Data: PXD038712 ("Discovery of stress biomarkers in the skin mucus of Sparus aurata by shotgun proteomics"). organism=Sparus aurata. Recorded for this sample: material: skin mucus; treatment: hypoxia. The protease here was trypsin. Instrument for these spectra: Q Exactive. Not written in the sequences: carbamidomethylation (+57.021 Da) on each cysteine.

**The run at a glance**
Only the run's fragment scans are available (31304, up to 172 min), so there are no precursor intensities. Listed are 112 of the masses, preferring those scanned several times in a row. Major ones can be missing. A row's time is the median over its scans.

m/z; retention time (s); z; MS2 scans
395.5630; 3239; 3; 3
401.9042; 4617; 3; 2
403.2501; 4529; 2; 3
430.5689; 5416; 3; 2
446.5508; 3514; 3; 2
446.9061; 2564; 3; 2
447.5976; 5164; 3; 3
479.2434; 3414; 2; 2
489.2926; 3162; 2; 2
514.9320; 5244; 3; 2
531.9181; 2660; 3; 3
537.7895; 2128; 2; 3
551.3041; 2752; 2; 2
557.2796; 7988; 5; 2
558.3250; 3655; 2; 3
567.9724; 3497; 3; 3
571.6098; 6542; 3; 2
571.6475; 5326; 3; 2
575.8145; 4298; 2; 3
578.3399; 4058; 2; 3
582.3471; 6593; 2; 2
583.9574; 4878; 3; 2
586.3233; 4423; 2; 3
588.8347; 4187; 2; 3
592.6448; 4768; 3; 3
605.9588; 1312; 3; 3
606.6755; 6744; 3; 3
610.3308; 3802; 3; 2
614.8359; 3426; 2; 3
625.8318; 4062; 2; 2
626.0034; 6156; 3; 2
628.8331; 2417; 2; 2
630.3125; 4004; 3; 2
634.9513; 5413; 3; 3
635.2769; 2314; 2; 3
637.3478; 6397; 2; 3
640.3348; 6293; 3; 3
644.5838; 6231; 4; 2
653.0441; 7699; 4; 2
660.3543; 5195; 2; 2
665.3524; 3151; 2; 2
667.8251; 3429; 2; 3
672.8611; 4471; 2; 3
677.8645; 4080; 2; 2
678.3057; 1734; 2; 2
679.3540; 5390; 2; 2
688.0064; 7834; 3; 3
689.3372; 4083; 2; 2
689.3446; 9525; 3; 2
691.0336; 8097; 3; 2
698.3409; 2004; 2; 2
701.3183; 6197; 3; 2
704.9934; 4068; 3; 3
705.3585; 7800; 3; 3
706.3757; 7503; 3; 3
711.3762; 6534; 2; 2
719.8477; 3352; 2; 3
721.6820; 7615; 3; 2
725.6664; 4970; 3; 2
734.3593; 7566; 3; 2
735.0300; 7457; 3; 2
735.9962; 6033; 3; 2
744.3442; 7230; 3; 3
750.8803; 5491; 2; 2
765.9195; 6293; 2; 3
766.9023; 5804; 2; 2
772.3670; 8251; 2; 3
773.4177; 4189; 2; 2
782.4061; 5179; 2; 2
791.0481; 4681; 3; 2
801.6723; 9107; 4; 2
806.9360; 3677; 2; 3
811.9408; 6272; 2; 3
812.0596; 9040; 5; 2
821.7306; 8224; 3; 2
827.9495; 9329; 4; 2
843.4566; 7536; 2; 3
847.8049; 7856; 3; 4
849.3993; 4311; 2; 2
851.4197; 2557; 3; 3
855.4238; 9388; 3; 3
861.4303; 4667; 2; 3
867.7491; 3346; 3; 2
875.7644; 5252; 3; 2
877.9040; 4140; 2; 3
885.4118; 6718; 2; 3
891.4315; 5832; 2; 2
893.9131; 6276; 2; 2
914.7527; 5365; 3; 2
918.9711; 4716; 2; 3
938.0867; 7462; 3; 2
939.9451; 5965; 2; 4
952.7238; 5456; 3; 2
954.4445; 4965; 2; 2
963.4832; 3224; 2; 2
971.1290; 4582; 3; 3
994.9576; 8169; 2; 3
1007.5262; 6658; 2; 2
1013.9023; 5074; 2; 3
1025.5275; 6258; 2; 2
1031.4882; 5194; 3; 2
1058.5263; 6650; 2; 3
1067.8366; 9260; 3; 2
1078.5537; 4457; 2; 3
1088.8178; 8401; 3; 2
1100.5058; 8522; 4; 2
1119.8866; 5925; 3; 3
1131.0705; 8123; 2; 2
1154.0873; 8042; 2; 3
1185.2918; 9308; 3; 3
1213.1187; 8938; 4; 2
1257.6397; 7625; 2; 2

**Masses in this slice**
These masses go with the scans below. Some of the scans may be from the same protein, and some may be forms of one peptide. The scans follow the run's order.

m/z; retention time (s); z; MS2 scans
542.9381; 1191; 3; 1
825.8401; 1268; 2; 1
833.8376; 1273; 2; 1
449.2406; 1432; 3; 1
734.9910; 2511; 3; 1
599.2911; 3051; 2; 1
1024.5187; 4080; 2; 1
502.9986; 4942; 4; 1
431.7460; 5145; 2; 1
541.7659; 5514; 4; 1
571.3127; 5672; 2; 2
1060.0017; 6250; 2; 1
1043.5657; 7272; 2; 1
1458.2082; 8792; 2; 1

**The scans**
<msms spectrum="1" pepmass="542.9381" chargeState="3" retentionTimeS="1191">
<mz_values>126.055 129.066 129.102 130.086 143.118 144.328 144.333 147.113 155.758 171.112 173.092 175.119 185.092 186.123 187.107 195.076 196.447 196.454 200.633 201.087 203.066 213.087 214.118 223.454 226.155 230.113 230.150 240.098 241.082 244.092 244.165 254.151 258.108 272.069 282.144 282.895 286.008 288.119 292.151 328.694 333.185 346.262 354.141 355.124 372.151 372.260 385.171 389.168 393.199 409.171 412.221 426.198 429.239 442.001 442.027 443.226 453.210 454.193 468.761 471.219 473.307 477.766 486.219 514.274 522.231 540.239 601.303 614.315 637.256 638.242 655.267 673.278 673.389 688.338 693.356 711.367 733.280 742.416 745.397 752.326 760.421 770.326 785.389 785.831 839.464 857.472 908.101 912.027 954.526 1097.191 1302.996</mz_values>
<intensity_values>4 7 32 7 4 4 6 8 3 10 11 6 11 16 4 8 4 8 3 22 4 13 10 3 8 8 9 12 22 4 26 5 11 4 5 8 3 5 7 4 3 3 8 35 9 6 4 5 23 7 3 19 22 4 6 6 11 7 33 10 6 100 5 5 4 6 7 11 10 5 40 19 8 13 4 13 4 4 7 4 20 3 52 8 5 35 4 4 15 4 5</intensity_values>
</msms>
Best match: QENVSDPPSEATKPK, probability 0.99
Source protein: Bridging integrator 2b (bin2b, A0A671V3D0)
Ions assigned:
477.766	y9(2+)
655.267	b6-18
355.124	b3-17
857.472	y8
468.761	y9-18(2+)
129.102	y1-18
244.165	y2
201.087	internal EA
429.239	y8(2+)
241.082	b2-17
760.421	y7
673.278	b6
186.123	internal NV-28
954.526	y9
213.087	internal DP
240.098	b2-18
614.315	internal PSEATK
185.092	internal PS
453.210	b4-18
173.092	internal AT
258.108	b2
471.219	b4
214.118	internal NV
372.151	b3
230.150	internal TK
354.141	b3-18
147.113	y1
226.155	y2-18
230.113	a2
673.389	y6
130.086	y1-17
454.193	b4-17
372.260	y3
443.226	a4
473.307	y4
540.239	b5-18
839.464	y8-18
282.144	internal PPS
486.219	internal PSEAT
389.168	internal SEAT
288.119	internal SEA
244.092	internal EN
385.171	internal PSEA
752.326	b7-18
187.107	internal VS
203.066	internal SD
770.326	b7

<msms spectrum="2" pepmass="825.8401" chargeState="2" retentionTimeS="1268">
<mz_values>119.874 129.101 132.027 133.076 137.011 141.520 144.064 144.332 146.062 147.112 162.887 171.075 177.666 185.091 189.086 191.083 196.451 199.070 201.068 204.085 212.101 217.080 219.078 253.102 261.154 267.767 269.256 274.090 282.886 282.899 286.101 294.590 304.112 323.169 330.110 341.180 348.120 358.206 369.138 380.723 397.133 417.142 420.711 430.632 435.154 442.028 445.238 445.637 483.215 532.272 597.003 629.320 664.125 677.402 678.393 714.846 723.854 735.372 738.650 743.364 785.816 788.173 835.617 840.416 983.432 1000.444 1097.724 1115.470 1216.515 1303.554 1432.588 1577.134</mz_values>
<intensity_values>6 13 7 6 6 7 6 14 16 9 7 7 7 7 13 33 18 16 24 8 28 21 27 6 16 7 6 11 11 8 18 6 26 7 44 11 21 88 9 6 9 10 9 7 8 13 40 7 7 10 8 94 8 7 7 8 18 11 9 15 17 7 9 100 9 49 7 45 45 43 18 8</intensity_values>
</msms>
Best match: MSESTDCPNPSSPNK, probability 0.99
Source protein: non-specific serine/threonine protein kinase (STK10, A0A671X4Z8)
Ions assigned:
840.416	y8
629.320	y6
358.206	y3
1000.444	y9
1115.470	y10
1216.515	y11
330.110	b3-18
1303.554	y12
445.238	y4
191.083	a2
212.101	internal PN
219.078	b2
304.112	internal SES
201.068	b2-18
348.120	b3
217.080	internal SE
1432.588	y13
286.101	internal SES-18
261.154	y2
199.070	internal SE-18
743.364	y7
129.101	y1-18
189.086	internal ST
341.180	y3-17
532.272	y5
417.142	b4-18
420.711	y8(2+)
147.112	y1
435.154	b4
171.075	internal ST-18
185.091	internal PS
483.215	internal PNPSS

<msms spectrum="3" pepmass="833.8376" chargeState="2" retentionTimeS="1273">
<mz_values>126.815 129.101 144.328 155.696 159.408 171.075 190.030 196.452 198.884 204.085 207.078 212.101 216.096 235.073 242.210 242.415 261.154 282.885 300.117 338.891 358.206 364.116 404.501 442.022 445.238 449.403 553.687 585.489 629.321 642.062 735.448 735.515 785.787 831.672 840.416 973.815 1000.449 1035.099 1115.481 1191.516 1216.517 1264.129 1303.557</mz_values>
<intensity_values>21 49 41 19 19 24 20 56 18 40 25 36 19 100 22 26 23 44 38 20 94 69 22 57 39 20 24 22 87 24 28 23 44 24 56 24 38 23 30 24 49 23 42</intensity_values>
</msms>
Compared with scan 2, the neutral mass is about 15.99 Da heavier. Shared peaks include scan 2's y3, y4, y6, y8, y9, y10, y11 and y12. Shifted by that mass: that scan's b2 to 235.073, b3 to 364.116.
Best match: M[+15.9949]SESTDCPNPSSPNK, probability 0.99
Source protein: non-specific serine/threonine protein kinase (STK10, A0A671X4Z8)
Ions assigned:
235.073	b2
358.206	y3
629.321	y6
364.116	b3
840.416	y8
1216.517	y11
129.101	y1-18
1303.557	y12
445.238	y4
1000.449	y9
300.117	b3-64
212.101	internal PN
1115.481	y10
207.078	a2
171.075	b2-64
261.154	y2

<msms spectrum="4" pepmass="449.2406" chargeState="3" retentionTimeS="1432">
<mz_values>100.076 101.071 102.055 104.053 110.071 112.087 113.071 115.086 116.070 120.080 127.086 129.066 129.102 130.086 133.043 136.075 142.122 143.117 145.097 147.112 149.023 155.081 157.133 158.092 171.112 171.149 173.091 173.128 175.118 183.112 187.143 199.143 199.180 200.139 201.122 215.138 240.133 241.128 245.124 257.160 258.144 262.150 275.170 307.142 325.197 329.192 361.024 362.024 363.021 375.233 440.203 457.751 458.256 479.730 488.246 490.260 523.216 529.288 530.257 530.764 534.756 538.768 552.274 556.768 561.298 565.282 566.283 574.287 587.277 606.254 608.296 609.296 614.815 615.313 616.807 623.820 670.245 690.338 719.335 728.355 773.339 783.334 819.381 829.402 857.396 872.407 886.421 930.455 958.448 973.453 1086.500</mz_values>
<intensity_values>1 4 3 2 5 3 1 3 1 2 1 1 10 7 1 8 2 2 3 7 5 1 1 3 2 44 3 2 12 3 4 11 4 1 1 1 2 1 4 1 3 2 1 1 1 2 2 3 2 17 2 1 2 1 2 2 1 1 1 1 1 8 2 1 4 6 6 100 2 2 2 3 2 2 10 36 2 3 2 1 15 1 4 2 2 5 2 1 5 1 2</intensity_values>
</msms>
Best match: VVATREEADISR, probability 0.99
Source protein: histidine--tRNA ligase (HARS1, A0A671VA55)
Ions assigned:
574.287	y10(2+)
171.149	a2
623.820	y11(2+)
375.233	y3
175.118	y1
199.143	b2
538.768	y9(2+)
565.282	y10-18(2+)
958.448	y8-17
819.381	y7
561.298	y5
245.124	y2-17
102.055	Imm-E
173.091	internal AT
158.092	y1-17
112.087	Imm-R-17
183.112	internal IS-18
690.338	y6
145.097	internal AT-28
615.313	y11-17(2+)
614.815	y11-18(2+)
262.150	y2
490.260	y4
173.128	internal IS-28
488.246	y8(2+)
171.112	internal VA
143.117	internal VA-28
329.192	internal ATR
155.081	internal AT-18
201.122	internal IS
479.730	y8-17(2+)
530.257	y9-17(2+)

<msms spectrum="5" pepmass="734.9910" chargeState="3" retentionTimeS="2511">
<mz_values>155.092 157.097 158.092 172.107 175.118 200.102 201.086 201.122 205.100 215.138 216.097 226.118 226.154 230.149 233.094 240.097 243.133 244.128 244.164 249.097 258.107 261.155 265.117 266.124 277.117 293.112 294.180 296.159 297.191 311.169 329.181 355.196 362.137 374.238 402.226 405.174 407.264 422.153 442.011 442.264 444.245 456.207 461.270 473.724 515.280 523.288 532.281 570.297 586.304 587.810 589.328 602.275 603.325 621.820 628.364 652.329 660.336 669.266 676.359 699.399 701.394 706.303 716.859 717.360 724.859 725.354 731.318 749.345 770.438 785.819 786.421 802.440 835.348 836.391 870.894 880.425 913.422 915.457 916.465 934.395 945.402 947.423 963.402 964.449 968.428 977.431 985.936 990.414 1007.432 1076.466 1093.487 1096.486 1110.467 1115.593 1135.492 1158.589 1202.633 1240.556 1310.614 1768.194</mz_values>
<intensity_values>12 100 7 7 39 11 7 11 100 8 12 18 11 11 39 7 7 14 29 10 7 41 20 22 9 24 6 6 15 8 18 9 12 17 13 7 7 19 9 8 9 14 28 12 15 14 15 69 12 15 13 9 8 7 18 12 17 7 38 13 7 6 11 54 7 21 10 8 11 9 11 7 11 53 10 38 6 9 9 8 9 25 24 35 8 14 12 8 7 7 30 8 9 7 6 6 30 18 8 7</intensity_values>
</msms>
Best match: TMETKDEQFEQCSQSLNK, probability 0.99
Source protein: Bridging integrator 2b (bin2b, A0A671V3D0)
Ions assigned:
205.100	a2
836.391	y7
261.155	y2
233.094	b2
676.359	y6
964.449	y8
1093.487	y9
461.270	y4
947.423	y8-17
963.402	b8
329.181	internal QSL
1240.556	y10
374.238	y3
977.431	y16-17(2+)
244.128	y2-17
589.328	y5
362.137	b3
985.936	y16(2+)
473.724	y8-18(2+)
835.348	b7
870.894	y14(2+)
444.245	y4-17
1110.467	b9
945.402	b8-18
311.169	internal QSL-18
1076.466	y9-17
405.174	internal EQF
706.303	b6

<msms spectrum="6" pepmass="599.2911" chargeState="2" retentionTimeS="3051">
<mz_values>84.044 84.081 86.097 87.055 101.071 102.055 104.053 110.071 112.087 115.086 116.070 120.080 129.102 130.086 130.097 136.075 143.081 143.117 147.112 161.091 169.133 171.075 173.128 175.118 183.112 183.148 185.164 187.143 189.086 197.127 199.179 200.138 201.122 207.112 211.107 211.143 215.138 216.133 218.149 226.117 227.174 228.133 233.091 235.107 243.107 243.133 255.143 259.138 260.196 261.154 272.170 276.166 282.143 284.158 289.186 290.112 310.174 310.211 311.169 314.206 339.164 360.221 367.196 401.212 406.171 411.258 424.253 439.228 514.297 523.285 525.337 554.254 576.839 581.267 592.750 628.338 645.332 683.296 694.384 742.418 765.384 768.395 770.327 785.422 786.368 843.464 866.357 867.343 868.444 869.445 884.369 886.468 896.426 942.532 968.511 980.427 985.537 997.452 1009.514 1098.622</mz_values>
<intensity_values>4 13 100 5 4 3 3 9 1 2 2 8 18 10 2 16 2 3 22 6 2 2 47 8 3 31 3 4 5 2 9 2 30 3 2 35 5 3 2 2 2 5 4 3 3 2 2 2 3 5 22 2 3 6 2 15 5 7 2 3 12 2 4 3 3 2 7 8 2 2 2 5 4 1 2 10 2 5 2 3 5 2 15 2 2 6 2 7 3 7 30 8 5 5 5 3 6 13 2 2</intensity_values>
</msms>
Best match: SLINSEDYTR, probability 0.99
Source protein: NACHT, LRR and PYD domains-containing protein 5-like (LOC115590254, A0A671TP04)
Ions assigned:
86.097	Imm-L/I
173.128	a2
884.369	y7
201.122	b2
136.075	Imm-Y
770.327	y6
997.452	y8
199.179	internal LI-28
175.118	y1
439.228	y3
867.343	y7-17
228.133	internal IN
554.254	y4
683.296	y5
87.055	Imm-N
84.044	Imm-E-18
102.055	Imm-E
980.427	y8-17
183.112	b2-18
314.206	b3
259.138	y2-17
200.138	internal IN-28
227.174	internal LI
866.357	y7-18
276.166	y2
112.087	Imm-R-17

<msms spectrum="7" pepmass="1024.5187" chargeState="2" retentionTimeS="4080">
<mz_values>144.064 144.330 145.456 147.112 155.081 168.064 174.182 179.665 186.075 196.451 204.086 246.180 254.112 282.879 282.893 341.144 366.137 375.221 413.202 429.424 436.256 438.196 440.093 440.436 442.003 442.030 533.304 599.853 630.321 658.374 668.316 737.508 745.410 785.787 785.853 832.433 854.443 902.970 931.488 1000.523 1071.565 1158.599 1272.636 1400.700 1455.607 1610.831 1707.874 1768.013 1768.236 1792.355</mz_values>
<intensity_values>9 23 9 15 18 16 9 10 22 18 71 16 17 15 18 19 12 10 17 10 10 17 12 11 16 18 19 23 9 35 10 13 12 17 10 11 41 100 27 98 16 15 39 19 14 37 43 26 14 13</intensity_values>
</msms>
Best match: DAGPPPLQNSAPASSPSVEVK, probability 0.99
Source protein: Ubiquitin associated protein 2b (LOC115581831, A0A671VN86)
Ions assigned:
902.970	y18(2+)
1000.523	y10
1707.874	y17
854.443	y17(2+)
1272.636	y13
1610.831	y16
658.374	y6
931.488	y19(2+)
533.304	internal PPPLQ
1400.700	y14
341.144	b4
155.081	internal GP
413.202	internal PSVE
438.196	b5
1071.565	y11
246.180	y2
147.112	y1
1158.599	y12
745.410	y7
832.433	y8
436.256	internal PPLQ
375.221	y3
630.321	b7-18

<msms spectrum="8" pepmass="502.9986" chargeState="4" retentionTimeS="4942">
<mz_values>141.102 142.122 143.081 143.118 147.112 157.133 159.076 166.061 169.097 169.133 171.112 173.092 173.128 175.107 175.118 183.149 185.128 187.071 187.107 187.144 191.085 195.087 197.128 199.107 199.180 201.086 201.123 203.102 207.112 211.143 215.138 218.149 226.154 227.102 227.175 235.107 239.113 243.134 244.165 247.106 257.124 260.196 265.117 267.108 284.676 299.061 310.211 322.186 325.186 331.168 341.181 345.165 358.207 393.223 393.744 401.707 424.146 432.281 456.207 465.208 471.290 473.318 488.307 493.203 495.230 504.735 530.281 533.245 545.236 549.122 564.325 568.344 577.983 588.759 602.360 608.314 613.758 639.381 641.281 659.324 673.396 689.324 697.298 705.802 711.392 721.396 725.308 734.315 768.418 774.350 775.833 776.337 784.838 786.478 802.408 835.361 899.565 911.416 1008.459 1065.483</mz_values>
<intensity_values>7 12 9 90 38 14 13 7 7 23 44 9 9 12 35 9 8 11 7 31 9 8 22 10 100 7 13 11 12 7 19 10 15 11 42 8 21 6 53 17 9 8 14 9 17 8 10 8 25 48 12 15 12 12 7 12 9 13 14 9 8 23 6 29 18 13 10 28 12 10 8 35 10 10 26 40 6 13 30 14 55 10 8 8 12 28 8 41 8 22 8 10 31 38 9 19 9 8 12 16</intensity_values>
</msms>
Best match: LIITTGESEGPHDEHAFR, probability 0.99
Source protein: NACHT, LRR and PYD domains-containing protein 5-like (LOC115590254, A0A671TP04)
Ions assigned:
199.180	a2
227.175	b2
734.315	y13(2+)
175.118	y1
784.838	y14(2+)
641.281	y11(2+)
533.245	y9(2+)
774.350	y6
835.361	y15(2+)
1065.483	y9
659.324	y5
456.207	y7(2+)
504.735	y8(2+)
393.223	y3
1008.459	y8
776.337	y14-18(2+) isotope
588.759	y10-18(2+)
530.281	y4
322.186	y2
775.833	y14-18(2+)
911.416	y7
725.308	y13-18(2+)
705.802	y12(2+)

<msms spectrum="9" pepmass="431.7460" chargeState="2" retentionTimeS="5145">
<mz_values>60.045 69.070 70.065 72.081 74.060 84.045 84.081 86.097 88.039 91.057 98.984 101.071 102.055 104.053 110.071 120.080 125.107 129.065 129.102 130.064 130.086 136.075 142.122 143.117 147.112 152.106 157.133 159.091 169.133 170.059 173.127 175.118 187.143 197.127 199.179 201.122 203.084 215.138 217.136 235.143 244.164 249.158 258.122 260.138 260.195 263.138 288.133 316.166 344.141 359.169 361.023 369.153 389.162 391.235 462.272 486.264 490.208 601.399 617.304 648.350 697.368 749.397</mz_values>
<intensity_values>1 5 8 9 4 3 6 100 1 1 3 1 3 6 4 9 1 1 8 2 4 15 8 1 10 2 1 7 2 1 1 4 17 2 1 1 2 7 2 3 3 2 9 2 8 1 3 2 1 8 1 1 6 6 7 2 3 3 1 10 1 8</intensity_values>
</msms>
Best match: ITWAMIK, probability 0.99
Source protein: H(+)-transporting two-sector ATPase (ATP6V1A, A0A671W5Z2)
Ions assigned:
86.097	Imm-L/I
187.143	a2
147.112	y1
648.350	y5
258.122	internal WA
129.102	y1-18
749.397	y6
359.169	internal TWA
260.195	y2
462.272	y4
159.091	Imm-W
215.138	b2
84.081	Imm-K-17
104.053	Imm-M
389.162	internal WAM
391.235	y3
130.086	y1-17
74.060	Imm-T
288.133	internal TW
490.208	internal TWAM
316.166	y5-17(2+)
260.138	internal TW-28
197.127	b2-18
203.084	internal AM

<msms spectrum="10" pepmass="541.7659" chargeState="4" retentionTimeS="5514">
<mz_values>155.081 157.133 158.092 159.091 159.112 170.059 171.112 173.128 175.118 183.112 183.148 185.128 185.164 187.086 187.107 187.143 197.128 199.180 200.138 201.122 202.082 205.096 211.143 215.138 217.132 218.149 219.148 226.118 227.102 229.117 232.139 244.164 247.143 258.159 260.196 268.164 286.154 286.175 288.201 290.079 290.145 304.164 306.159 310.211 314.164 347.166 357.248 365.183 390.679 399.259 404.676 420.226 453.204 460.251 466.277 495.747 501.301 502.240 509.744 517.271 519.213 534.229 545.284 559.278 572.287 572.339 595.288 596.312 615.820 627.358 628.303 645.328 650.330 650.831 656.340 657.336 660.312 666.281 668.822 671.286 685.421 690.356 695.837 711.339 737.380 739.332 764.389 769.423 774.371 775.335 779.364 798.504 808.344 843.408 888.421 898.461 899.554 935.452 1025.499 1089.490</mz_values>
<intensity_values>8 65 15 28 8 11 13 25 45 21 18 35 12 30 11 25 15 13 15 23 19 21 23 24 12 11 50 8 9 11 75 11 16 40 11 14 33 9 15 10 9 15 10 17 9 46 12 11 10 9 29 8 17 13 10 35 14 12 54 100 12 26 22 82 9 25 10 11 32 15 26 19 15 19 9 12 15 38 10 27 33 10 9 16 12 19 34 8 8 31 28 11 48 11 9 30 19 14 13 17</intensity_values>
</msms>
Best match: DRFDHHPLVLCEQGLDGR, probability 0.99
Source protein: NACHT, LRR and PYD domains-containing protein 5-like (LOC115590254, A0A671TP04)
Ions assigned:
517.271	y5
559.278	b9(2+)
232.139	y2
509.744	b8(2+)
808.344	b6
347.166	y3
175.118	y1
615.820	b10(2+)
404.676	b6(2+)
671.286	b5
628.303	y6-17
534.229	b4
645.328	y6
310.211	internal PLV
453.204	b7(2+)
158.092	y1-17
460.251	y4
695.837	b11(2+)
314.164	y6-18(2+)
774.371	y7
Looks chimeric with: VWFVSNIDGTHM[+15.9949]AK (3+), giving y2 218.149, b2 286.154, y3 365.183, y4 502.240, y6 660.312, y7 775.335, y8 888.421, y10 1089.490

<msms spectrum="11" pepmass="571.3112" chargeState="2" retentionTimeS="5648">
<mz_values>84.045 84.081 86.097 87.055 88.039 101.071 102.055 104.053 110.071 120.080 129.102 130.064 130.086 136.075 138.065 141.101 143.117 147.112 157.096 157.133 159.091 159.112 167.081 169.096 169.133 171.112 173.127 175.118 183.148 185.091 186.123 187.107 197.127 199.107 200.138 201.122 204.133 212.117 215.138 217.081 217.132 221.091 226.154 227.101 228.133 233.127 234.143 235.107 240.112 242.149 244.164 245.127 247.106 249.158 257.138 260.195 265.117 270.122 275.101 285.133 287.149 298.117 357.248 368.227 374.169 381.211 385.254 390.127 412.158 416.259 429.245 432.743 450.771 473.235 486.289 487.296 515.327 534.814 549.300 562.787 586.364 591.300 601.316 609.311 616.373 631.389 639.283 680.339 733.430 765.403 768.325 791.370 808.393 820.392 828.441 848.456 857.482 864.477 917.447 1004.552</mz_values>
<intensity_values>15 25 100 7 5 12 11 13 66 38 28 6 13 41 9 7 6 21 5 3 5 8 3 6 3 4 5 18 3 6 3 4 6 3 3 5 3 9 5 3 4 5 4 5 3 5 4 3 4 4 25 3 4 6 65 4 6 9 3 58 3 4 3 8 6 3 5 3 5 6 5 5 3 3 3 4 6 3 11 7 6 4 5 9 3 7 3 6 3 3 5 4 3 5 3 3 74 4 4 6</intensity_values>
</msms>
Best match: HFPEFVPLR, probability 0.98
Source protein: H(+)-transporting two-sector ATPase (ATP6V1A, A0A671W5Z2)
Ions assigned:
86.097	Imm-L/I
857.482	y7
110.071	Imm-H
257.138	a2
285.133	b2
120.080	Imm-F
175.118	y1
84.045	Imm-E-18
102.055	Imm-E
368.227	y3-17
631.389	y5
374.169	internal FPE
197.127	internal VP
1004.552	y8
227.101	internal PE
429.245	y7(2+)
385.254	y3
217.132	internal FP-28
473.235	internal PEFV
199.107	internal PE-28
245.127	internal FP
169.133	internal VP-28

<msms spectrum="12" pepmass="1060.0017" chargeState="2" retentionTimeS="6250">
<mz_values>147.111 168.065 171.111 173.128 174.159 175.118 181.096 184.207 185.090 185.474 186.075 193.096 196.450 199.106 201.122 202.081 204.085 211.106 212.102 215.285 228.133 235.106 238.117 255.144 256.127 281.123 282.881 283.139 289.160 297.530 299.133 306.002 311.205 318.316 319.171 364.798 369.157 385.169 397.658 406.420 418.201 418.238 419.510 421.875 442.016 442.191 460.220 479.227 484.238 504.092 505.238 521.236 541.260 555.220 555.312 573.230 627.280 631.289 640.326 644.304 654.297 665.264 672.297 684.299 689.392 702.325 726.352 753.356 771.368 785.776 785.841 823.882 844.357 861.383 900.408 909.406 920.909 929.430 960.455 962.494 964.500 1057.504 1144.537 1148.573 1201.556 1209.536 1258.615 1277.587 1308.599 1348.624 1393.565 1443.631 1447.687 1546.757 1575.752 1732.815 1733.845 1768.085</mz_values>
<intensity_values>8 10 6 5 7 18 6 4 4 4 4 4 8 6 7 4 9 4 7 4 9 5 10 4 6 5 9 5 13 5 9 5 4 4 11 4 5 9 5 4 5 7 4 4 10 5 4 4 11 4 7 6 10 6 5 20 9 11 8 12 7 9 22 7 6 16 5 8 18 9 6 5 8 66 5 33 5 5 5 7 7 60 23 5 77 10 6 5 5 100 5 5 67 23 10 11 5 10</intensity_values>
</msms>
Best match: MGPTGEVVFGSPVPVCSENR, probability 0.99
Source protein: Thimet oligopeptidase (THOP1, A0A671VJU2)
Ions assigned:
1348.624	y12
1201.556	y11
1447.687	y13
861.383	y7
1057.504	y9
1144.537	y10
1546.757	y14
672.297	b7
573.230	b6
175.118	y1
771.368	b8
289.160	y2
644.304	a7
1732.815	y16
484.238	internal PTGEV
238.117	internal GPT-18
665.264	y5
385.169	internal PTGE
844.357	y7-17
753.356	b8-18
505.238	y4
199.106	internal PT
256.127	internal GPT
1258.615	b13
171.111	internal PT-28
181.096	internal PT-18
555.220	b6-18
960.455	y8
369.157	b4-18
418.201	y3
185.090	internal SP

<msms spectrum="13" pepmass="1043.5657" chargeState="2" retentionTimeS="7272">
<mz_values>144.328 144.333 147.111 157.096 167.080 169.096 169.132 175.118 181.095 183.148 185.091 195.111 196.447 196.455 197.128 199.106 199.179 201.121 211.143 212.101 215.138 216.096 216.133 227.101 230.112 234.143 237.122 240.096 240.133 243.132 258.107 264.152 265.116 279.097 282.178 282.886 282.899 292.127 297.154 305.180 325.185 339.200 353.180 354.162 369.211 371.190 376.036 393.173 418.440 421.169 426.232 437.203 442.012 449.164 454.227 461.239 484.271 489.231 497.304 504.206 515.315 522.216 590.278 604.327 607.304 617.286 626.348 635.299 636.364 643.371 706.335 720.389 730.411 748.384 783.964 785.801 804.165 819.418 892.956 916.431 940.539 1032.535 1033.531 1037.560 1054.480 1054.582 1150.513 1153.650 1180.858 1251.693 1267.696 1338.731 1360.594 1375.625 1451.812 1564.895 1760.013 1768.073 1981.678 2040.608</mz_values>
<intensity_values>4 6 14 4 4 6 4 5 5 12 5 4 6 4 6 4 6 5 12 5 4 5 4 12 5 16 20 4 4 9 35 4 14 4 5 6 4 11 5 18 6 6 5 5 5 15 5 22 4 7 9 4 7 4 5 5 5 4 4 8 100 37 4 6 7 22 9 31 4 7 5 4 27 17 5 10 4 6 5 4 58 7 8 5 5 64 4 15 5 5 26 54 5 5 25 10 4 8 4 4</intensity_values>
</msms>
Best match: TYQELIANVNPISQPLASK, probability 0.99
Source protein: H/ACA ribonucleoprotein complex subunit 2 (NHP2, A0A671TMP1)
Ions assigned:
515.315	y5
1054.582	y10
940.539	y9
1338.731	y13
522.216	b4
258.107	internal QE
635.299	b5
730.411	y7
1267.696	y12
1451.812	y14
617.286	b5-18
393.173	b3
237.122	a2
305.180	y3
748.384	b6
234.143	y2
371.190	internal QEL
1153.650	y11
265.116	b2
147.111	y1
211.143	internal PI
183.148	internal PI-28
292.127	internal YQ
1564.895	y15
626.348	y6-17
426.232	internal PISQ
243.132	internal EL
504.206	b4-18
1033.531	b9 isotope
607.304	a5
643.371	y6
421.169	internal YQE
1032.535	b9
325.185	internal NPI
819.418	b7
339.200	internal QPL
1037.560	y10-17
201.121	internal IS
230.112	internal QE-28
212.101	internal NP
369.211	internal PLAS
282.178	internal PLA
484.271	internal QELI
353.180	internal QEL-18
216.096	internal SQ
916.431	b8-17
216.133	y2-18
720.389	a6
636.364	internal PISQPL
215.138	internal EL-28
240.096	internal QE-18
497.304	y5-18

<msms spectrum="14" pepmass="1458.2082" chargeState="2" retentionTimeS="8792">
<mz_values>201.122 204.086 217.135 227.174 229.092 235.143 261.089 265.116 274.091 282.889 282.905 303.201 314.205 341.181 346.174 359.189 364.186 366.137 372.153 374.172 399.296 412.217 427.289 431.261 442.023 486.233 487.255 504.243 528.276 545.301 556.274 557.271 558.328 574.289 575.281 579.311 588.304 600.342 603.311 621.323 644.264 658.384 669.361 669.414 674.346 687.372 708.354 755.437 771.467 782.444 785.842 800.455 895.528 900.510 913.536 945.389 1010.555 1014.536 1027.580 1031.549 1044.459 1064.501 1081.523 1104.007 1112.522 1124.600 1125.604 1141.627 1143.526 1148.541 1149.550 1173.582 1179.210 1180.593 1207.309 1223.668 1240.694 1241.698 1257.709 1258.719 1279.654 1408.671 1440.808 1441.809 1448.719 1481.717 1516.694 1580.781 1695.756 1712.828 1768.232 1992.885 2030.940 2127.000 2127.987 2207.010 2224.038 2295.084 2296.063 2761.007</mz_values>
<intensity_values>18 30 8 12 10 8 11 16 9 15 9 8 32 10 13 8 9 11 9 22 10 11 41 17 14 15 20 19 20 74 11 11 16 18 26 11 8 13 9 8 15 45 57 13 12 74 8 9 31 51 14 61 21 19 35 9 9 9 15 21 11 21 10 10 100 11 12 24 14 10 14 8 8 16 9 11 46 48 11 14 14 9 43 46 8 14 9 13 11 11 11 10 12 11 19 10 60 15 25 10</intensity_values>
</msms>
Best match: GTVTYVAPPGNYDVSDVVMELEFEGVK, probability 0.90
Source protein: H(+)-transporting two-sector ATPase (ATP6V1A, A0A671W5Z2)
Ions assigned:
1112.522	y20(2+)
2224.038	y20
374.172	internal MEL
1064.501	y9-17
504.243	b5-18
2127.987	y19 isotope
1180.593	y10
2295.084	y21
644.264	internal PPGNYD
1481.717	y13
1279.654	y11
1580.781	y14
346.174	internal VTY-18
674.346	b7-18
2127.000	y19
579.311	y5
1104.007	y20-17(2+)
341.181	b4-18
1081.523	y9
2207.010	y20-17
603.311	b6-18
364.186	internal VTY
303.201	y3
621.323	b6
359.189	b4
708.354	y6

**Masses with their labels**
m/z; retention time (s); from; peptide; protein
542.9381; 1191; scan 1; QENVSDPPSEATKPK; bin2b
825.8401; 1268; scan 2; MSESTDCPNPSSPNK; STK10
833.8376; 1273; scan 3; M[+15.9949]SESTDCPNPSSPNK; STK10
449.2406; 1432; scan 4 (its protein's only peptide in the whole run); VVATREEADISR; HARS1 (rests on one peptide)
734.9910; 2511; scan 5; TMETKDEQFEQCSQSLNK; bin2b
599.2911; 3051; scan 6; SLINSEDYTR; NACHT, LRR and PYD domains-containing protein 5-like (A0A671TP04)
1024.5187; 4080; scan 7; DAGPPPLQNSAPASSPSVEVK; Ubiquitin associated protein 2b (A0A671VN86)
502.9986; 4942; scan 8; LIITTGESEGPHDEHAFR; NACHT, LRR and PYD domains-containing protein 5-like (A0A671TP04)
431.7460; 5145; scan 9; ITWAMIK; ATP6V1A
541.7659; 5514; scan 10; DRFDHHPLVLCEQGLDGR; NACHT, LRR and PYD domains-containing protein 5-like (A0A671TP04)
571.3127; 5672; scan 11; HFPEFVPLR; ATP6V1A
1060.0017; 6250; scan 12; MGPTGEVVFGSPVPVCSENR; THOP1
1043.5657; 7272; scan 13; TYQELIANVNPISQPLASK; NHP2
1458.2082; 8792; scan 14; GTVTYVAPPGNYDVSDVVMELEFEGVK; ATP6V1A

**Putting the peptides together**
- Scans 1 and 5: 2 peptides of Bridging integrator 2b (bin2b, A0A671V3D0). These scans cover residues 39-56 and 409-423 of its 568 residues.
- Scans 6, 8 and 10: 3 peptides of NACHT, LRR and PYD domains-containing protein 5-like (LOC115590254, A0A671TP04). These scans cover residues 175-192, 289-298 and 899-916 of its 1038 residues.
- Scans 9, 11 and 14: 3 peptides of H(+)-transporting two-sector ATPase (ATP6V1A, A0A671W5Z2). These scans cover residues 175-201, 469-477 and 566-572 of its 618 residues.